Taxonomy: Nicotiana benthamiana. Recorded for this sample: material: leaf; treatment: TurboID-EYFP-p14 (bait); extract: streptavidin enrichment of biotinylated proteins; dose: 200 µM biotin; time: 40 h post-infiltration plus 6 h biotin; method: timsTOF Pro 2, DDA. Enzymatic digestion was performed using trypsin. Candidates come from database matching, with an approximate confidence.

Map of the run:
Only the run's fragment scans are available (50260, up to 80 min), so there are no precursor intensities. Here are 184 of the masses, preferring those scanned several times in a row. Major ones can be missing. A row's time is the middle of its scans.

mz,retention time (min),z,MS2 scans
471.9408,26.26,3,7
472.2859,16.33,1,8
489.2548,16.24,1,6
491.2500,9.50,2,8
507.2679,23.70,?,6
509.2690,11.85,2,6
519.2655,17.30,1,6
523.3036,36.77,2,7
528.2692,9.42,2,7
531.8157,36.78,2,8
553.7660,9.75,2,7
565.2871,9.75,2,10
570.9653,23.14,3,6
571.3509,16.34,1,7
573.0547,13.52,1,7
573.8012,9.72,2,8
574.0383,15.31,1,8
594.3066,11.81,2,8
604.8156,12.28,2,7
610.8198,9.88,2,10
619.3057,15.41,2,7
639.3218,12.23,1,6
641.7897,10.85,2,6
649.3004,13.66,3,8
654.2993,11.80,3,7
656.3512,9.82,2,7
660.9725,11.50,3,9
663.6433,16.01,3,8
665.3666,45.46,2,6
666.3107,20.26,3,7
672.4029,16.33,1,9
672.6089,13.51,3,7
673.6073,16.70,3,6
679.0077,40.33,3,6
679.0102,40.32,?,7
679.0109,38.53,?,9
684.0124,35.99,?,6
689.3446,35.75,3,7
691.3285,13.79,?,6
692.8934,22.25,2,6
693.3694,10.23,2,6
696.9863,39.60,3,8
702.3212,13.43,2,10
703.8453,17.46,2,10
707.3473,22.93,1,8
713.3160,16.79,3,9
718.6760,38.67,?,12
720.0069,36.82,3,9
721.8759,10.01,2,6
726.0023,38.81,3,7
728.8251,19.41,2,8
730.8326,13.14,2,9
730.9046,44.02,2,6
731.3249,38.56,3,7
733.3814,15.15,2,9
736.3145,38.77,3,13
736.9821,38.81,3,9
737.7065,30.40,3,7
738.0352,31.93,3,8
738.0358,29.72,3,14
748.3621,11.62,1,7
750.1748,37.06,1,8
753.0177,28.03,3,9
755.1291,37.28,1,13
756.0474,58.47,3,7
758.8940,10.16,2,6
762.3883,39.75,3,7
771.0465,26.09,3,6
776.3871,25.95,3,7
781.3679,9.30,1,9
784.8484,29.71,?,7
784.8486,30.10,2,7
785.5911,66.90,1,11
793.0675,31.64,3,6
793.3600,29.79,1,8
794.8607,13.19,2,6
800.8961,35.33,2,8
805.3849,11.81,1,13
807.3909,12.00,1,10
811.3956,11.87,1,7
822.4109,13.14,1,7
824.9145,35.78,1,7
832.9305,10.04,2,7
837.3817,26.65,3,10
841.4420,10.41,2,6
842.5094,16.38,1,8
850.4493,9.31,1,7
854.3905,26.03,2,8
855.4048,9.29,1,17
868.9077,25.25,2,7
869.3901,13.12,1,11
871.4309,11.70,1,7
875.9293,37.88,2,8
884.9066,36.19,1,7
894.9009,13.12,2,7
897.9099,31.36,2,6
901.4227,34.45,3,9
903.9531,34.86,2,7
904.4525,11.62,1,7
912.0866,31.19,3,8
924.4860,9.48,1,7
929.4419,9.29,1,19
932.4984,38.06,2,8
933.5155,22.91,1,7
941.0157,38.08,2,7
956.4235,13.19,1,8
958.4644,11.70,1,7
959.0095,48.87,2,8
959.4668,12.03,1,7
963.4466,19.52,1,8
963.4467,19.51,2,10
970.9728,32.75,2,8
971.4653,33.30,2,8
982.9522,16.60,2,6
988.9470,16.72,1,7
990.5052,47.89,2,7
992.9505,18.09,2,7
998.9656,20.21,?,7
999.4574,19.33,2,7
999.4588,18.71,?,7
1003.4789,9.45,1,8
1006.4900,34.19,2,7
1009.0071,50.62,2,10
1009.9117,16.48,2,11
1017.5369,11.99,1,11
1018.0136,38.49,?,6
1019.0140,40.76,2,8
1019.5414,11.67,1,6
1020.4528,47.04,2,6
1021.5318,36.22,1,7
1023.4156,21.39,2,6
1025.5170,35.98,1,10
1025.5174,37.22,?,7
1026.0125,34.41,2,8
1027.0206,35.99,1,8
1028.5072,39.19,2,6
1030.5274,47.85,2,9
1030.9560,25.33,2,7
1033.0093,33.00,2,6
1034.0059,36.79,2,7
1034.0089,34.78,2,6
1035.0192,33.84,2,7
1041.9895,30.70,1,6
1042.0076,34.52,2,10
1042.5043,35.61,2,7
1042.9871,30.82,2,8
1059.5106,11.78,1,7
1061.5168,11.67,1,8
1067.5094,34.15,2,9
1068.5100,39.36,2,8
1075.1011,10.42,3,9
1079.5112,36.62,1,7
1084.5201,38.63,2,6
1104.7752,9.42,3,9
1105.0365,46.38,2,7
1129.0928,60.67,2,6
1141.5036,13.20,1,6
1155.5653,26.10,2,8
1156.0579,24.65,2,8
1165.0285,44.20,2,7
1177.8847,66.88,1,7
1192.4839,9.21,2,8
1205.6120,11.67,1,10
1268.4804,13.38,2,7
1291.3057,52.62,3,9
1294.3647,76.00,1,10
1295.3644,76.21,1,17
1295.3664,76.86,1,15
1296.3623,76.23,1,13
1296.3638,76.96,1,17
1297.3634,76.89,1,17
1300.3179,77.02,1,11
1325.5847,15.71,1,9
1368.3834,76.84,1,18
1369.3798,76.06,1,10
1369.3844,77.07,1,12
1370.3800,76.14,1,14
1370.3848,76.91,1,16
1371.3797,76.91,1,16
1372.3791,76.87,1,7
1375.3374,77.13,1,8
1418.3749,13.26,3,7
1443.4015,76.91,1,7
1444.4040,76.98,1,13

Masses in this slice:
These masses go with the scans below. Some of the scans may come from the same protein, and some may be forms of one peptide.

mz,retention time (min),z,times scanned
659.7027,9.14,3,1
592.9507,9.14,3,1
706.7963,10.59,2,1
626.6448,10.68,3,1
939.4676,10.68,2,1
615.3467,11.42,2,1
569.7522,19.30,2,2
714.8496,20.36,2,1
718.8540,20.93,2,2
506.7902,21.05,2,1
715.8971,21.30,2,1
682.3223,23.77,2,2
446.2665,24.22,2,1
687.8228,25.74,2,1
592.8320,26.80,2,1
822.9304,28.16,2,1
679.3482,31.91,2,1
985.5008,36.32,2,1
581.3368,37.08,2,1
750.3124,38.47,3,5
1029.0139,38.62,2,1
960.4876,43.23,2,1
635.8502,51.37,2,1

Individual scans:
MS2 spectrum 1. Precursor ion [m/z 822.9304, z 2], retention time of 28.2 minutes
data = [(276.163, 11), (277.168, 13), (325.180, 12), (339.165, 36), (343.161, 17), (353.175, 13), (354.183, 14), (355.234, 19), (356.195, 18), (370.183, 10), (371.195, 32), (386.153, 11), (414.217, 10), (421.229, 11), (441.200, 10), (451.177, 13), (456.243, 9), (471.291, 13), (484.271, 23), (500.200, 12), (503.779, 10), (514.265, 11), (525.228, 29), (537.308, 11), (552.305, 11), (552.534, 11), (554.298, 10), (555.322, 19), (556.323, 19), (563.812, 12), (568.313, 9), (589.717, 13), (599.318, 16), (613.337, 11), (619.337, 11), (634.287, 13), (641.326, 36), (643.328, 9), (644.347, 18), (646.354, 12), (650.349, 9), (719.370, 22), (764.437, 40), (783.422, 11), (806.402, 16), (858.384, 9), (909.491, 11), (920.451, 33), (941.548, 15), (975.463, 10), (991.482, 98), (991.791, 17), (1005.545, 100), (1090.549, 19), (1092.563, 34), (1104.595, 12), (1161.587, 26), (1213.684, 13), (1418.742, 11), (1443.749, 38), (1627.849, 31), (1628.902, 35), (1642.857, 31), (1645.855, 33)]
Best hit: EAVAIAVANYGDNPIK
Confidence: 0.90
Protein: Uncharacterized protein LOC104211309 (LOC104211309, A0A1U7V9Y5, Nicotiana sylvestris)
Fragment matches:
355.234: int(AVAI)
356.195: int(AVAN)
371.195: b4
471.291: y4
484.271: b5
568.313: y5-H2O
806.402: y7
920.451: y8
991.482: y9
1090.549: y10
1161.587: y11

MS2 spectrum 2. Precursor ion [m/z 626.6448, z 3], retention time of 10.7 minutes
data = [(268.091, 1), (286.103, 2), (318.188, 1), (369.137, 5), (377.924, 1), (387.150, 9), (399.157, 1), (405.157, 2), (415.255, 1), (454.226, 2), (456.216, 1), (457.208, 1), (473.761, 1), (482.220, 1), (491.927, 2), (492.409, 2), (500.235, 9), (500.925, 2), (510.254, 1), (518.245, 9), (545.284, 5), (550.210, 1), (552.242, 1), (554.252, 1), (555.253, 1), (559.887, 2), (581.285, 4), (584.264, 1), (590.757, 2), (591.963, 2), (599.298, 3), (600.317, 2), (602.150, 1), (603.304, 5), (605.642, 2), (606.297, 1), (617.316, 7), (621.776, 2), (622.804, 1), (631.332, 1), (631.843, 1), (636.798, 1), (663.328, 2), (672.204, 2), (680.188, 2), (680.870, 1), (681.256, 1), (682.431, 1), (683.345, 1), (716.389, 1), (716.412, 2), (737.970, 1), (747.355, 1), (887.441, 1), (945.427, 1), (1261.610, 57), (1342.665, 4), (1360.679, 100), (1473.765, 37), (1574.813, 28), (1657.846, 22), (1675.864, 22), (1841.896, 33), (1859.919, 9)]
Best hit: DSTTIVGDGSTQEAVNKR
Confidence: 0.90
Protein: RuBisCO large subunit-binding protein subunit beta, chloroplastic-like (LOC104240245, A0A1U7XUK7, Nicotiana sylvestris)
Fragment matches:
286.103: b3-H2O
387.150: b4-H2O
405.157: b4
415.255: int(TTIV)
500.235: b5-H2O
518.245: b5
545.284: y10^2
599.298: b6-H2O
617.316: b6
622.804: y12-NH3^2
716.412: y6
1261.610: y12
1342.665: y13-H2O
1360.679: y13
1473.765: y14
1574.813: y15
1657.846: y16-H2O
1675.864: y16

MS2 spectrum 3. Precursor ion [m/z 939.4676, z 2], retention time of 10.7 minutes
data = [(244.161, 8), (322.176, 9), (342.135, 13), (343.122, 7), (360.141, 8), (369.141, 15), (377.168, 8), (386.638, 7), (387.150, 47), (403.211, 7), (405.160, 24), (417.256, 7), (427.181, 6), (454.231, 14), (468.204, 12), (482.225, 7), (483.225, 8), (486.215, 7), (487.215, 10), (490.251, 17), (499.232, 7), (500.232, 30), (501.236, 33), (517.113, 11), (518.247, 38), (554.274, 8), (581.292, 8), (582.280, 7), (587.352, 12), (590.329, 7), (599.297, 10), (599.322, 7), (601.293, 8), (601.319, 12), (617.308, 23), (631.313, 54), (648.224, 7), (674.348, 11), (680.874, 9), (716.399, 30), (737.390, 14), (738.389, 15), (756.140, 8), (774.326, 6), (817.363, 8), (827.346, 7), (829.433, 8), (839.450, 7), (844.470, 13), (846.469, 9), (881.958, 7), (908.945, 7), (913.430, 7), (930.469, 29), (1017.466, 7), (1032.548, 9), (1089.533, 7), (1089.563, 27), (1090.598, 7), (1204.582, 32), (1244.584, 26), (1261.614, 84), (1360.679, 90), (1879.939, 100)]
Same neutral mass as scan 2, at another charge and at about the same time. Recurring here: scan 2's b4, b5, b6, y6, y12 and y13.
Best hit: DSTTIVGDGSTQEAVNKR
Confidence: 0.99
Protein: RuBisCO large subunit-binding protein subunit beta, chloroplastic-like (LOC104240245, A0A1U7XUK7, Nicotiana sylvestris)
Fragment matches:
377.168: a4
387.150: b4-H2O
405.160: b4
417.256: y3
490.251: a5
500.232: b5-H2O
518.247: b5
587.352: y5
599.297: b6-H2O
617.308: b6
631.313: y12^2
674.348: b7
716.399: y6
737.390: y14^2
829.433: y16-H2O^2
844.470: y7
881.958: y17^2
930.469: prec-H2O^2
1032.548: y9
1089.563: y10
1204.582: y11
1244.584: y12-NH3
1261.614: y12
1360.679: y13

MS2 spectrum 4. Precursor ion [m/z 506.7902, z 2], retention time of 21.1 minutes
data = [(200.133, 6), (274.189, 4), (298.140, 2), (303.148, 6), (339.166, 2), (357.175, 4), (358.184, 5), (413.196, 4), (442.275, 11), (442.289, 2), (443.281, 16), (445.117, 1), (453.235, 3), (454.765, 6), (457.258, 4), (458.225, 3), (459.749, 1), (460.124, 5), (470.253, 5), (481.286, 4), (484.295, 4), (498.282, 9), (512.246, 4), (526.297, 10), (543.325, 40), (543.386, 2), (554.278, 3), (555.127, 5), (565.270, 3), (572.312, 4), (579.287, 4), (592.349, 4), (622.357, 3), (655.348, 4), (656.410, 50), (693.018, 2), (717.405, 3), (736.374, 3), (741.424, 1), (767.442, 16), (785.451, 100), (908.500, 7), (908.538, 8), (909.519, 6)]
Best hit: NLELTPAVR
Confidence: 0.99
Protein: Ribosome-binding factor PSRP1, chloroplastic (LOC104245960, A0A1U7YMB8, Nicotiana sylvestris)
Fragment matches:
274.189: y2
339.166: b3-H2O
357.175: b3
442.275: y4
453.235: b4-NH3
470.253: b4
498.282: prec-NH3^2
526.297: y5-NH3
543.325: y5
554.278: b5-NH3
656.410: y6
767.442: y7-H2O
785.451: y7

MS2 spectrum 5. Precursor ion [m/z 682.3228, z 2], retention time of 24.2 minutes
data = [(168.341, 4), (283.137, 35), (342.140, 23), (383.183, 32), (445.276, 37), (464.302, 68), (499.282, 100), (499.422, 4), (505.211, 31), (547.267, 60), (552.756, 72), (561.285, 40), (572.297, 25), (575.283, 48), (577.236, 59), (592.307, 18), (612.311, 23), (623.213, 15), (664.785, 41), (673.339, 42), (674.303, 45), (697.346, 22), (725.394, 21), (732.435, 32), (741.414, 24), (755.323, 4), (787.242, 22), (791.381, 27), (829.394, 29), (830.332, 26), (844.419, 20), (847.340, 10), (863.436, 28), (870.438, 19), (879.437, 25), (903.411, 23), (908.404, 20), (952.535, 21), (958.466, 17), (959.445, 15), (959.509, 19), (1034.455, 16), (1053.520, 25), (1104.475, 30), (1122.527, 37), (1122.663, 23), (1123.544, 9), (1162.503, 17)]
Best hit: no peptide assigned

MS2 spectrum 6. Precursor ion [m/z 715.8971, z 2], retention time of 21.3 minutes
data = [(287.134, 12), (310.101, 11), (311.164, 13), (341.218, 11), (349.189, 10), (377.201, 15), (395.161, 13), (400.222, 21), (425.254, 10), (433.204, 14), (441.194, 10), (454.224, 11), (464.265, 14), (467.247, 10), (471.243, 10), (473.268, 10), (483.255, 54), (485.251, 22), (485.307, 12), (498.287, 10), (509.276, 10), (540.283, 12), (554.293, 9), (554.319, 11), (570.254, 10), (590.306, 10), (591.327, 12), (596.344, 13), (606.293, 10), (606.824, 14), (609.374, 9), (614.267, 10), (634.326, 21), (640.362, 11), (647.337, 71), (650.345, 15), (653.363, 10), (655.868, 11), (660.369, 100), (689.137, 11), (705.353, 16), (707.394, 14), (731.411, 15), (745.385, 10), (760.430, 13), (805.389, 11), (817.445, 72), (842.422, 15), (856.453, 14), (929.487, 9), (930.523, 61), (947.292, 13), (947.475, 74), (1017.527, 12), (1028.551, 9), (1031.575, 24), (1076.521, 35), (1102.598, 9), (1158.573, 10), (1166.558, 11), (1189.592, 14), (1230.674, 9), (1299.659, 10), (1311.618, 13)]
Best hit: ISQATLGIGNVETK
Confidence: 0.99
Protein: peptidylprolyl isomerase (LOC104237501, A0A1U7XU01, Nicotiana sylvestris)
Fragment matches:
287.134: int(SQA)
341.218: int(LGIG)
377.201: y3
400.222: b4
483.255: b5-H2O
590.306: y5
596.344: b6-H2O
606.824: y12-H2O^2
647.337: y6
650.345: y13-H2O^2
653.363: b7-H2O
707.394: prec-NH3^2
760.430: y7
817.445: y8
930.523: y9
1031.575: y10
1102.598: y11
1230.674: y12

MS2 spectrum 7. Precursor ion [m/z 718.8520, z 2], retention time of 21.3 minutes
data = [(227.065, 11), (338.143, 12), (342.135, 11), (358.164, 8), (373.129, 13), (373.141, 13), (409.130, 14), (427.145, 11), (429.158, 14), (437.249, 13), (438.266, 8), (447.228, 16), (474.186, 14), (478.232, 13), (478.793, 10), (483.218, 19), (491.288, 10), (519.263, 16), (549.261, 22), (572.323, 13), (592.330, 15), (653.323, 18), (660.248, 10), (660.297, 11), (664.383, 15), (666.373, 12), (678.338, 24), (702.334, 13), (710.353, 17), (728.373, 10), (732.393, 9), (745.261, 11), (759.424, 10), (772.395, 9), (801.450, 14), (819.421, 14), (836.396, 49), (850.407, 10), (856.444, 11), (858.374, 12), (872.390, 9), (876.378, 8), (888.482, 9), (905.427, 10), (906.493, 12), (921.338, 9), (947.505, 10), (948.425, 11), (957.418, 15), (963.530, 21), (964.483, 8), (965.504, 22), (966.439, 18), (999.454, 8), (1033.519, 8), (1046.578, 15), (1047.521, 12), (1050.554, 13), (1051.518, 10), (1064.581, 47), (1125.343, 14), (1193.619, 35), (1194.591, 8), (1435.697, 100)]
Best hit: NEETGEINIVYR
Confidence: 0.99
Protein: Ribosome-binding factor PSRP1, chloroplastic (LOC104245960, A0A1U7YMB8, Nicotiana sylvestris)
Fragment matches:
227.065: b2-NH3
373.141: b3
437.249: y3
474.186: b4
653.323: y11-NH3^2
660.248: b6
664.383: y5
710.353: prec-NH3^2
888.482: y7-H2O
906.493: y7
963.530: y8
1046.578: y9-H2O
1064.581: y9
1193.619: y10

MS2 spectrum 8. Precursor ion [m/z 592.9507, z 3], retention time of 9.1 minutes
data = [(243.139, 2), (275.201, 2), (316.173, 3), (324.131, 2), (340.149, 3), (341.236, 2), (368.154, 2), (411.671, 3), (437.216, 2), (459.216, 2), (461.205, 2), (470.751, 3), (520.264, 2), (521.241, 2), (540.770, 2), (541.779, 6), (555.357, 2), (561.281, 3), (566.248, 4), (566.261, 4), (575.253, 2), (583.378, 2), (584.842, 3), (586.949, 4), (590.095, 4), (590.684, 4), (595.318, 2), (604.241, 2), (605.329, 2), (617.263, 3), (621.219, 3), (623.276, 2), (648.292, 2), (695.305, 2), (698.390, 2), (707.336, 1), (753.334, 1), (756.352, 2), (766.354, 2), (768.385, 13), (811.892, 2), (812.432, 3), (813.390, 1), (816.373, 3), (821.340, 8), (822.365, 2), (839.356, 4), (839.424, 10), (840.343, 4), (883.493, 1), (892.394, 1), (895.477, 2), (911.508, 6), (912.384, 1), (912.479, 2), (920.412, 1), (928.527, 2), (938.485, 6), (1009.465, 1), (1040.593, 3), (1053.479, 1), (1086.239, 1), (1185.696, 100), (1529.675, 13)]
Best hit: HGEIEEGSVAYNKDTK
Confidence: 0.99
Protein: UBP1-associated protein 2C-like (LOC104246524, A0A1U7YN22, Nicotiana sylvestris)
Fragment matches:
324.131: b3
437.216: b4
521.241: int(YNKD)
541.779: y10^2
566.261: b5
586.949: prec-H2O^3
605.329: y5
695.305: b6
756.352: b14-H2O^2
768.385: y6
811.892: y15-NH3^2
821.340: b8-H2O
839.356: b8
839.424: y7
920.412: b9-H2O
938.485: y8
1009.465: b10
1529.675: b14

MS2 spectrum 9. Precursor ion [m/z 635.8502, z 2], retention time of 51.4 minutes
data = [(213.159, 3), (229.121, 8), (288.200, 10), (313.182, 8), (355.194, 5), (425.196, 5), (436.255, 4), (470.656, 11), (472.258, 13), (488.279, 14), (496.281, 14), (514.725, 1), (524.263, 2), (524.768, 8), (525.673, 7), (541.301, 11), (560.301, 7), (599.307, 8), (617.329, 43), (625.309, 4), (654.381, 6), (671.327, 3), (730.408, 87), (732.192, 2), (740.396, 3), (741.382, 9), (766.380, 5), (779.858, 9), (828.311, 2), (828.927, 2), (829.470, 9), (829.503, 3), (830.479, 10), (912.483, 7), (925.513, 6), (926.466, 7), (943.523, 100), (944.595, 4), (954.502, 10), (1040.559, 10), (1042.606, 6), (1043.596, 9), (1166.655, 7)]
Best hit: DLVNVLEEAIR
Confidence: 0.99
Protein: RuBisCO large subunit-binding protein subunit beta, chloroplastic-like (LOC104240245, A0A1U7XUK7, Nicotiana sylvestris)
Fragment matches:
213.159: int(LV)
229.121: b2
288.200: y2
425.196: b4-NH3
472.258: y8^2
488.279: y4
524.263: b5-NH3
541.301: b5
599.307: y5-H2O
617.329: y5
654.381: b6
730.408: y6
829.470: y7
912.483: b8
925.513: y8-H2O
943.523: y8
1042.606: y9

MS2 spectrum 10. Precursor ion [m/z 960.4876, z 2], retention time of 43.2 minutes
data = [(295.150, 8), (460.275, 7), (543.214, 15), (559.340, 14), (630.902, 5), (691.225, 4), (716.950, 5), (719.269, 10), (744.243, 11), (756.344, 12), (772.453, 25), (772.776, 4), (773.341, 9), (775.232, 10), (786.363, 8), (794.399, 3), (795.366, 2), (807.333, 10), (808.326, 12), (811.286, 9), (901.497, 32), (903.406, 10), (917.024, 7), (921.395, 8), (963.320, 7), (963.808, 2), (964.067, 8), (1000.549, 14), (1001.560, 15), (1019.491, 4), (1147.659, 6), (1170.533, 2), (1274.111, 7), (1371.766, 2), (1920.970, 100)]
Best hit: VSM(+15.99)ESEQIVENVVEAIK
Confidence: 0.90
Protein: Ribosome biogenesis protein C8F11.04 (LOC104221203, A0A1U7VRJ3, Nicotiana sylvestris)
Fragment matches:
460.275: y4
559.340: y5
772.453: y7
807.333: b7
901.497: y8
1000.549: y9
1001.560: y9 isotope
1019.491: b9

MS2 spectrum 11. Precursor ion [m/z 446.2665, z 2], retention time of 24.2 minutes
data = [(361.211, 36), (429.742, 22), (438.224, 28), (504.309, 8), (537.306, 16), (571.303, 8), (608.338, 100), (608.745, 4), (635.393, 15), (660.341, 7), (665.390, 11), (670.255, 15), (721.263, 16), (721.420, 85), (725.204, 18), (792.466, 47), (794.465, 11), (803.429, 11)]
Best hit: VAIAVFSGK
Confidence: 0.99
Protein: Exocyst complex component SEC5 (LOC107763887, A0A1S3XDH0, Nicotiana tabacum)
Fragment matches:
361.211: y7^2
537.306: y5
608.338: y6
721.420: y7
792.466: y8

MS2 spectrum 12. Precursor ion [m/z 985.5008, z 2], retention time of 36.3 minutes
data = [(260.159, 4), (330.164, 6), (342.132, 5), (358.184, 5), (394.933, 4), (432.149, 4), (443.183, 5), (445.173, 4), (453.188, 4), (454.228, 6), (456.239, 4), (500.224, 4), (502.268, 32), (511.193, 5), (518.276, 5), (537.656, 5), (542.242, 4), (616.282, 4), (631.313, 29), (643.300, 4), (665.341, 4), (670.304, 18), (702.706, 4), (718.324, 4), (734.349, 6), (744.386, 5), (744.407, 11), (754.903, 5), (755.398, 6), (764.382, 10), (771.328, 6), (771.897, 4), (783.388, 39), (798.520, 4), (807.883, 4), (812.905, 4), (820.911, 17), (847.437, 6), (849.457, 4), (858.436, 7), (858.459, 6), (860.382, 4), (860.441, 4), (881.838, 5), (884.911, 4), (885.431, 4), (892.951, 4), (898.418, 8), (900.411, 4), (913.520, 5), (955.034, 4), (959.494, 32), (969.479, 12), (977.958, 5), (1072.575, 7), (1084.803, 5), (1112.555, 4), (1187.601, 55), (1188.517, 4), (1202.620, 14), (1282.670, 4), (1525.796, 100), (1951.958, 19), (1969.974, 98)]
Best hit: SLEDPQIDLTNLENNVR
Confidence: 0.99
Protein: Exocyst complex component SEC5 (LOC107763887, A0A1S3XDH0, Nicotiana tabacum)
Fragment matches:
330.164: b3
342.132: int(EDP)
454.228: int(DPQI)
502.268: y4
542.242: b5
631.313: y5
670.304: b6
744.407: y6
754.903: y13-NH3^2
755.398: a7
783.388: b7
820.911: y14^2
858.436: y7
885.431: y15^2
898.418: b8
959.494: y8
1072.575: y9
1112.555: b10
1187.601: y10
1282.670: y11-H2O
1525.796: y13
1969.974: prec

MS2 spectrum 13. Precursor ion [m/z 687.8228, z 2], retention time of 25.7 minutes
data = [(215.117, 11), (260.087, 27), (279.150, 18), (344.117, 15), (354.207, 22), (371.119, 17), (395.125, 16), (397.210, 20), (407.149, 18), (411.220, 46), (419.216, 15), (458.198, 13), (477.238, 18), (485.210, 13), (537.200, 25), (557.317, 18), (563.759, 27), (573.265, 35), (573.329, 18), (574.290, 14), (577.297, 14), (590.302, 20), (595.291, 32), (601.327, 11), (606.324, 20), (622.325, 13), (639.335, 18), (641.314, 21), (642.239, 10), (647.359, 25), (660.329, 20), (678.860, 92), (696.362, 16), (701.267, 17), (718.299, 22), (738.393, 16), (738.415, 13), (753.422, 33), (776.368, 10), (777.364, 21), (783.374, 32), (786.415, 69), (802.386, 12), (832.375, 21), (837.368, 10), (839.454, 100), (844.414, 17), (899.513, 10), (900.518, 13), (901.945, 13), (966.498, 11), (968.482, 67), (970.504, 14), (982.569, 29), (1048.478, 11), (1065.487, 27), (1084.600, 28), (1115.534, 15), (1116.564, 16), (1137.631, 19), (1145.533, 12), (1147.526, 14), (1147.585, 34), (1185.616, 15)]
Best hit: DGSFESLEVTYK
Confidence: 0.99
Protein: Dolichyl-diphosphooligosaccharide--protein glycosyltransferase subunit 2 (LOC104236922, A0A1U7XQS2, Nicotiana sylvestris)
Fragment matches:
260.087: b3
407.149: b4
411.220: y3
639.335: y5
718.299: b7-H2O
839.454: y7
968.482: y8
1065.487: b10

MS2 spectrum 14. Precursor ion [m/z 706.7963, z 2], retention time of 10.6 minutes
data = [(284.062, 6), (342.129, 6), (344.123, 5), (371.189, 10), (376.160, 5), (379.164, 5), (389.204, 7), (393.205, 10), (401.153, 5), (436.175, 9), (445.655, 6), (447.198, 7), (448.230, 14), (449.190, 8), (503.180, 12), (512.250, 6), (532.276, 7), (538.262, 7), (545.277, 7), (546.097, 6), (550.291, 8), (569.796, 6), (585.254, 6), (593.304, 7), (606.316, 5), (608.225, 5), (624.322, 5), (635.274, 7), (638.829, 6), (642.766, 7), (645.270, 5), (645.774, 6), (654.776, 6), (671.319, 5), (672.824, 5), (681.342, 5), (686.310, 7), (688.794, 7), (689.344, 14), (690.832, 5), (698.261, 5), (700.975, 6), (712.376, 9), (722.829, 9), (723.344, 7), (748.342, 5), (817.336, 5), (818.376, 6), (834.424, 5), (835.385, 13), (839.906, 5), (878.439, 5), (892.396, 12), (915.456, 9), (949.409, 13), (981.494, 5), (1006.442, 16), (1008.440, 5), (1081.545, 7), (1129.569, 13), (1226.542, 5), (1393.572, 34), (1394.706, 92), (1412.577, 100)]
Best hit: EGGYGGGSEGNWRS
Confidence: 0.99
Protein: Glycine-rich RNA-binding protein-like (LOC104224659, Q40426, Nicotiana sylvestris)
Fragment matches:
448.230: y3
503.180: b6-H2O
585.254: y11^2
645.270: b13-H2O^2
645.774: b13-NH3^2
748.342: y6
835.385: y7
892.396: y8
949.409: y9
1006.442: y10
1226.542: y12

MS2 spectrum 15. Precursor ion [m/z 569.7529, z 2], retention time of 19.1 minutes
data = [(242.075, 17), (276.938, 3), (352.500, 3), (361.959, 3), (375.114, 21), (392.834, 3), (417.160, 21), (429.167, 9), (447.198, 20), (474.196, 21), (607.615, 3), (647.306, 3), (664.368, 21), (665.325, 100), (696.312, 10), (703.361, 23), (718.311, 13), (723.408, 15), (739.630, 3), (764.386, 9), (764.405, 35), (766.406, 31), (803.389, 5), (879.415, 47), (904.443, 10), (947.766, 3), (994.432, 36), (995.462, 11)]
Best hit: GSDDVFLDDR
Confidence: 0.90
Protein: Exocyst complex component SEC5 (LOC107763887, A0A1S3XDH0, Nicotiana tabacum)
Fragment matches:
242.075: b3-H2O
375.114: b4
417.160: int(SDDV)
647.306: y5-H2O
665.325: y5
764.386: y6
879.415: y7
994.432: y8

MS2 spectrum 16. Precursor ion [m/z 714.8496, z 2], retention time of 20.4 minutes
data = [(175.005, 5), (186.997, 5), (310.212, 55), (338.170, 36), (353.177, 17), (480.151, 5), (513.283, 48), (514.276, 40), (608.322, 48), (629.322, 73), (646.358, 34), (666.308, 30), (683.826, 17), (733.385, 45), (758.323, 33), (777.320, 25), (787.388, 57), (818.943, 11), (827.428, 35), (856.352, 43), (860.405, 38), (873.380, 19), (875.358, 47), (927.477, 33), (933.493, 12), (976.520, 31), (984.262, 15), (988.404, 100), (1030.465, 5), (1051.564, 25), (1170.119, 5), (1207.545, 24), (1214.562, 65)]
Best hit: ITLIDDEDGPGGAR
Confidence: 0.90
Protein: Protein argonaute 1-like (LOC104220986, A0A1U7W6I0, Nicotiana sylvestris)
Fragment matches:
310.212: b3-H2O
514.276: y6
856.352: y9-NH3
873.380: y9
988.404: y10
1214.562: y12

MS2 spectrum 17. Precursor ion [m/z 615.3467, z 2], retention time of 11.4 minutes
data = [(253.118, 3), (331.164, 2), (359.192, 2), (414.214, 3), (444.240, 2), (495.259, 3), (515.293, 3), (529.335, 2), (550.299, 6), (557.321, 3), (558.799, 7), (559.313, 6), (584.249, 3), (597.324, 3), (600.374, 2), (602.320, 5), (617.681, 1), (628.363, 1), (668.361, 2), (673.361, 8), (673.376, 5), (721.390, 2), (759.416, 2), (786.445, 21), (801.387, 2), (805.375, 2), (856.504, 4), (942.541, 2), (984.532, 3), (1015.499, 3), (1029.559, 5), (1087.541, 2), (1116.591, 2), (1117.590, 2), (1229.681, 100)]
Best hit: ISDKLAQVEAR
Confidence: 0.99
Protein: Protein argonaute 1-like (LOC104220986, A0A1U7W6I0, Nicotiana sylvestris)
Fragment matches:
444.240: b4
515.293: y9^2
557.321: b5
558.799: y10^2
602.320: y5
628.363: b6
673.361: y6
786.445: y7
984.532: b9
1029.559: y9
1116.591: y10
1117.590: y10 isotope
1229.681: prec

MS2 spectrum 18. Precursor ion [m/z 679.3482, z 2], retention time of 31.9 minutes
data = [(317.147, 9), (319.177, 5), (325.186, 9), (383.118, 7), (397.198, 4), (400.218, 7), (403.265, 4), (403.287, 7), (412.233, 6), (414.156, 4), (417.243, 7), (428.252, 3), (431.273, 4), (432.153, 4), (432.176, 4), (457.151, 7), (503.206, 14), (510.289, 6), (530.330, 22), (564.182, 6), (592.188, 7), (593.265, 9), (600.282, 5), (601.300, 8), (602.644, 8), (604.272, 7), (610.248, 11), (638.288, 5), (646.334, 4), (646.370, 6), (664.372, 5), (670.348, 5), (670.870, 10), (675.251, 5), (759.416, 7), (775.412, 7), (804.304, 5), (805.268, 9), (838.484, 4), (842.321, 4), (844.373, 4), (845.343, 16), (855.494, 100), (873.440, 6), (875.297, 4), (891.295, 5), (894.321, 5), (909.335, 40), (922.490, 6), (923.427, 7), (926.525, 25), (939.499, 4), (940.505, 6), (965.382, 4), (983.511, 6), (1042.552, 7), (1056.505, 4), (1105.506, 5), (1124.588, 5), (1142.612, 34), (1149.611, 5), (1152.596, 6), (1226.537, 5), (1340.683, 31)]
Best hit: SQTDAPLDILER
Confidence: 0.99
Protein: Protein MON2 homolog isoform X1 (LOC104212455, A0A1U7V0V7, Nicotiana sylvestris)
Fragment matches:
317.147: b3
400.218: y3-NH3
414.156: b4-H2O
417.243: y3
428.252: y7^2
432.176: b4
503.206: b5
530.330: y4
670.348: prec-H2O^2
855.494: y7
926.525: y8
1124.588: y10-H2O
1142.612: y10

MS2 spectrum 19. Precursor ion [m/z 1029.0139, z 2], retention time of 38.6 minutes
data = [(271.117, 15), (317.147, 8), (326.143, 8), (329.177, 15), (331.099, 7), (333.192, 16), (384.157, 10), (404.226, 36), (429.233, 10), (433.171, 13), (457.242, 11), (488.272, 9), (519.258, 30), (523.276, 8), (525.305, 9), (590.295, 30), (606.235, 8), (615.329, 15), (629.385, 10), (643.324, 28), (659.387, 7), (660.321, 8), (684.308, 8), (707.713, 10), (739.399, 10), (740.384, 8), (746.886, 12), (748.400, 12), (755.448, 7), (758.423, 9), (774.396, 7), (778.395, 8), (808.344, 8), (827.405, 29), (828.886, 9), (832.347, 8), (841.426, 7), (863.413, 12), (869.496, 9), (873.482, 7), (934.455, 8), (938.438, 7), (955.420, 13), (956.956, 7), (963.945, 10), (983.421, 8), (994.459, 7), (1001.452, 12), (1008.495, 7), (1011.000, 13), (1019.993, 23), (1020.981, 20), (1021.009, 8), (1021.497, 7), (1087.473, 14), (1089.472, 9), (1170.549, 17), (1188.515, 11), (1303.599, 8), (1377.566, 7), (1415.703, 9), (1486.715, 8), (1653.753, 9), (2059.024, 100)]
Best hit: unidentified

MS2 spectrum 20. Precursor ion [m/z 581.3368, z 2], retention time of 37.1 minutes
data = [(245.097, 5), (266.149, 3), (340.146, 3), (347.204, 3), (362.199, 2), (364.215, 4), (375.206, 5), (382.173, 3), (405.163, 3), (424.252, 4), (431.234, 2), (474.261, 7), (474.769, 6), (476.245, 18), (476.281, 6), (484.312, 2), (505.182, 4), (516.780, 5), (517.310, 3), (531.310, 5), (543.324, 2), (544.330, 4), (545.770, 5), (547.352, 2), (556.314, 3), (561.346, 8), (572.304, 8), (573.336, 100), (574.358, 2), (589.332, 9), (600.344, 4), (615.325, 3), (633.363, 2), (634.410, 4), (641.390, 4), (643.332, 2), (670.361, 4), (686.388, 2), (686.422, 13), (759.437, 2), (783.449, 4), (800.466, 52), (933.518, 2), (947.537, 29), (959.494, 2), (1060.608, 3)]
Best hit: TLFNLPSTIR
Confidence: 0.99
Protein: Exocyst complex component SEC5 (LOC107763887, A0A1S3XDH0, Nicotiana tabacum)
Fragment matches:
474.261: y8^2
476.245: b4
476.281: y4
556.314: y5-NH3
572.304: b5-NH3
573.336: y5
589.332: b5
686.388: b6
686.422: y6
783.449: y7-NH3
800.466: y7
947.537: y8
1060.608: y9

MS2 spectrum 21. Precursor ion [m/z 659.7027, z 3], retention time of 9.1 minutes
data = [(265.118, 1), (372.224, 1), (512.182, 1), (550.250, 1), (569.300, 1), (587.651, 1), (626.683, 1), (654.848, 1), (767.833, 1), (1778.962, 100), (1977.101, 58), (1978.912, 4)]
Best hit: VVPTTQKPEPEKTAVPQK
Confidence: 0.60
Protein: Exocyst complex component SEC5 (LOC107763887, A0A1S3XDH0, Nicotiana tabacum), if the peptide is right
Fragment matches:
372.224: y3
626.683: y17^3
1778.962: y16
1977.101: prec

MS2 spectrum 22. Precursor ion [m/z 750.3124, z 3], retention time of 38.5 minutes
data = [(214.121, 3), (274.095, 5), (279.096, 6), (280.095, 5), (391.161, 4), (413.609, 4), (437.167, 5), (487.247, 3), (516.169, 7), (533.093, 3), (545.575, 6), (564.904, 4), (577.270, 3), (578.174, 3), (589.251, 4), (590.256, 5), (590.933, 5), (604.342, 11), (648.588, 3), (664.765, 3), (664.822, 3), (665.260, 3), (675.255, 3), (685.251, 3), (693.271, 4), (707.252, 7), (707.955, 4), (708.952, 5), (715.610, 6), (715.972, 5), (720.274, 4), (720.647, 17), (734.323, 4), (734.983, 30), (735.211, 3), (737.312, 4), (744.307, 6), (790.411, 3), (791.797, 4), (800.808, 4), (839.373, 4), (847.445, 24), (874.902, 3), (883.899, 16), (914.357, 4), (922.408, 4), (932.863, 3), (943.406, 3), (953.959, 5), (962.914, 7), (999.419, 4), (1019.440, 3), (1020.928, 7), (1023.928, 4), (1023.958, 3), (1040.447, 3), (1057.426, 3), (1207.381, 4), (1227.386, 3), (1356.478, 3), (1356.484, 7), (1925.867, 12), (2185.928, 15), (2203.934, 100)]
Best hit: unidentified

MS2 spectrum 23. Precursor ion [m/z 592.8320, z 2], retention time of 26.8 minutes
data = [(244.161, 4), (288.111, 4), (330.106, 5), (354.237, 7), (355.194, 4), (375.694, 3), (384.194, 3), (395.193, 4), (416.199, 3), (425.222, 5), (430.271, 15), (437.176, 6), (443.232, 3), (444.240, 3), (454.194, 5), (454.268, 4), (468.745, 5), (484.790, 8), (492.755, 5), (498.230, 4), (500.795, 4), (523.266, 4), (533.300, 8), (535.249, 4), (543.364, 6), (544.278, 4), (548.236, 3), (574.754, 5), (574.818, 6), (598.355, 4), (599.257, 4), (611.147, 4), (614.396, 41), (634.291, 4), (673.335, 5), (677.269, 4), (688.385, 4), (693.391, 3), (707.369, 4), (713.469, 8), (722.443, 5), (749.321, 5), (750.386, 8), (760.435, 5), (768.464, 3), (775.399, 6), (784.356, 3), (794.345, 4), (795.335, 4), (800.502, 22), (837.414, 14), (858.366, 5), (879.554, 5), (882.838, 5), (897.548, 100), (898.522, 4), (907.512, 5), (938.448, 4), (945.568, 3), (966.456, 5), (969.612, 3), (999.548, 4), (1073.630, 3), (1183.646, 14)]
Best hit: ESAPSVAIAALR
Confidence: 0.99
Protein: Exocyst complex component SEC5 (LOC107763887, A0A1S3XDH0, Nicotiana tabacum)
Fragment matches:
355.194: int(APSV)
430.271: y4
454.194: b5-H2O
484.790: y10^2
543.364: y5
614.396: y6
713.469: y7
800.502: y8
879.554: y9-H2O
897.548: y9

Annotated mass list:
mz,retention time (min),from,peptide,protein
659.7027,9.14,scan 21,VVPTTQKPEPEKTAVPQK (uncertain),"Exocyst complex component SEC5 (A0A1S3XDH0), if the peptide is right"
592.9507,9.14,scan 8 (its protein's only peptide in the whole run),HGEIEEGSVAYNKDTK,UBP1-associated protein 2C-like (A0A1U7YN22) (rests on one peptide)
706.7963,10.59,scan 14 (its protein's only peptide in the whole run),EGGYGGGSEGNWRS,Glycine-rich RNA-binding protein-like (Q40426) (rests on one peptide)
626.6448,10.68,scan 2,DSTTIVGDGSTQEAVNKR,"RuBisCO large subunit-binding protein subunit beta, chloroplastic-like (A0A1U7XUK7)"
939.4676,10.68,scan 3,DSTTIVGDGSTQEAVNKR,"RuBisCO large subunit-binding protein subunit beta, chloroplastic-like (A0A1U7XUK7)"
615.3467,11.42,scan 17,ISDKLAQVEAR,Protein argonaute 1-like (A0A1U7W6I0)
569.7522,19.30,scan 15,GSDDVFLDDR,Exocyst complex component SEC5 (A0A1S3XDH0)
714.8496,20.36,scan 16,ITLIDDEDGPGGAR,Protein argonaute 1-like (A0A1U7W6I0)
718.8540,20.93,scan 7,NEETGEINIVYR,"Ribosome-binding factor PSRP1, chloroplastic (A0A1U7YMB8)"
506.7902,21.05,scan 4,NLELTPAVR,"Ribosome-binding factor PSRP1, chloroplastic (A0A1U7YMB8)"
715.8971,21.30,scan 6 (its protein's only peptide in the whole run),ISQATLGIGNVETK,peptidylprolyl isomerase (A0A1U7XU01) (rests on one peptide)
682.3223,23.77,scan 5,unknown,-
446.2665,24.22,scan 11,VAIAVFSGK,Exocyst complex component SEC5 (A0A1S3XDH0)
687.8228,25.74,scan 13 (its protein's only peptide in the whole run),DGSFESLEVTYK,Dolichyl-diphosphooligosaccharide--protein glycosyltransferase subunit 2 (A0A1U7XQS2) (rests on one peptide)
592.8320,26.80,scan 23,ESAPSVAIAALR,Exocyst complex component SEC5 (A0A1S3XDH0)
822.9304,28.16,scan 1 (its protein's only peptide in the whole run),EAVAIAVANYGDNPIK,Uncharacterized protein LOC104211309 (A0A1U7V9Y5) (rests on one peptide)
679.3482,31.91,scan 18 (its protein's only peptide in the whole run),SQTDAPLDILER,Protein MON2 homolog isoform X1 (A0A1U7V0V7) (rests on one peptide)
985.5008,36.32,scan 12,SLEDPQIDLTNLENNVR,Exocyst complex component SEC5 (A0A1S3XDH0)
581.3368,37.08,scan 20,TLFNLPSTIR,Exocyst complex component SEC5 (A0A1S3XDH0)
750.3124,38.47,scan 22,unknown,-
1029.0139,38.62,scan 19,unknown,-
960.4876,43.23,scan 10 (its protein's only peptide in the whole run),VSM(+15.99)ESEQIVENVVEAIK,Ribosome biogenesis protein C8F11.04 (A0A1U7VRJ3) (rests on one peptide)
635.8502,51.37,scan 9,DLVNVLEEAIR,"RuBisCO large subunit-binding protein subunit beta, chloroplastic-like (A0A1U7XUK7)"

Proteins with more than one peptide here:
- Scans 2, 3 and 9: 2 peptides of RuBisCO large subunit-binding protein subunit beta, chloroplastic-like (LOC104240245, A0A1U7XUK7, Nicotiana sylvestris). These scans cover residues 291-301 and 387-404 of its 605 residues.
- Scans 4 and 7: 2 peptides of Ribosome-binding factor PSRP1, chloroplastic (LOC104245960, A0A1U7YMB8, Nicotiana sylvestris). These scans cover residues 87-95 and 259-270 of its 304 residues.
- Scans 11, 12, 15, 20 and 23: 5 peptides of Exocyst complex component SEC5 (LOC107763887, A0A1S3XDH0, Nicotiana tabacum). These scans cover residues 354-363, 414-430, 548-556, 643-654 and 1013-1022 of its 1107 residues. Scan 21 may belong here too.
- Scans 16 and 17: 2 peptides of Protein argonaute 1-like (LOC104220986, A0A1U7W6I0, Nicotiana sylvestris). These scans cover residues 315-328 and 600-610 of its 1098 residues.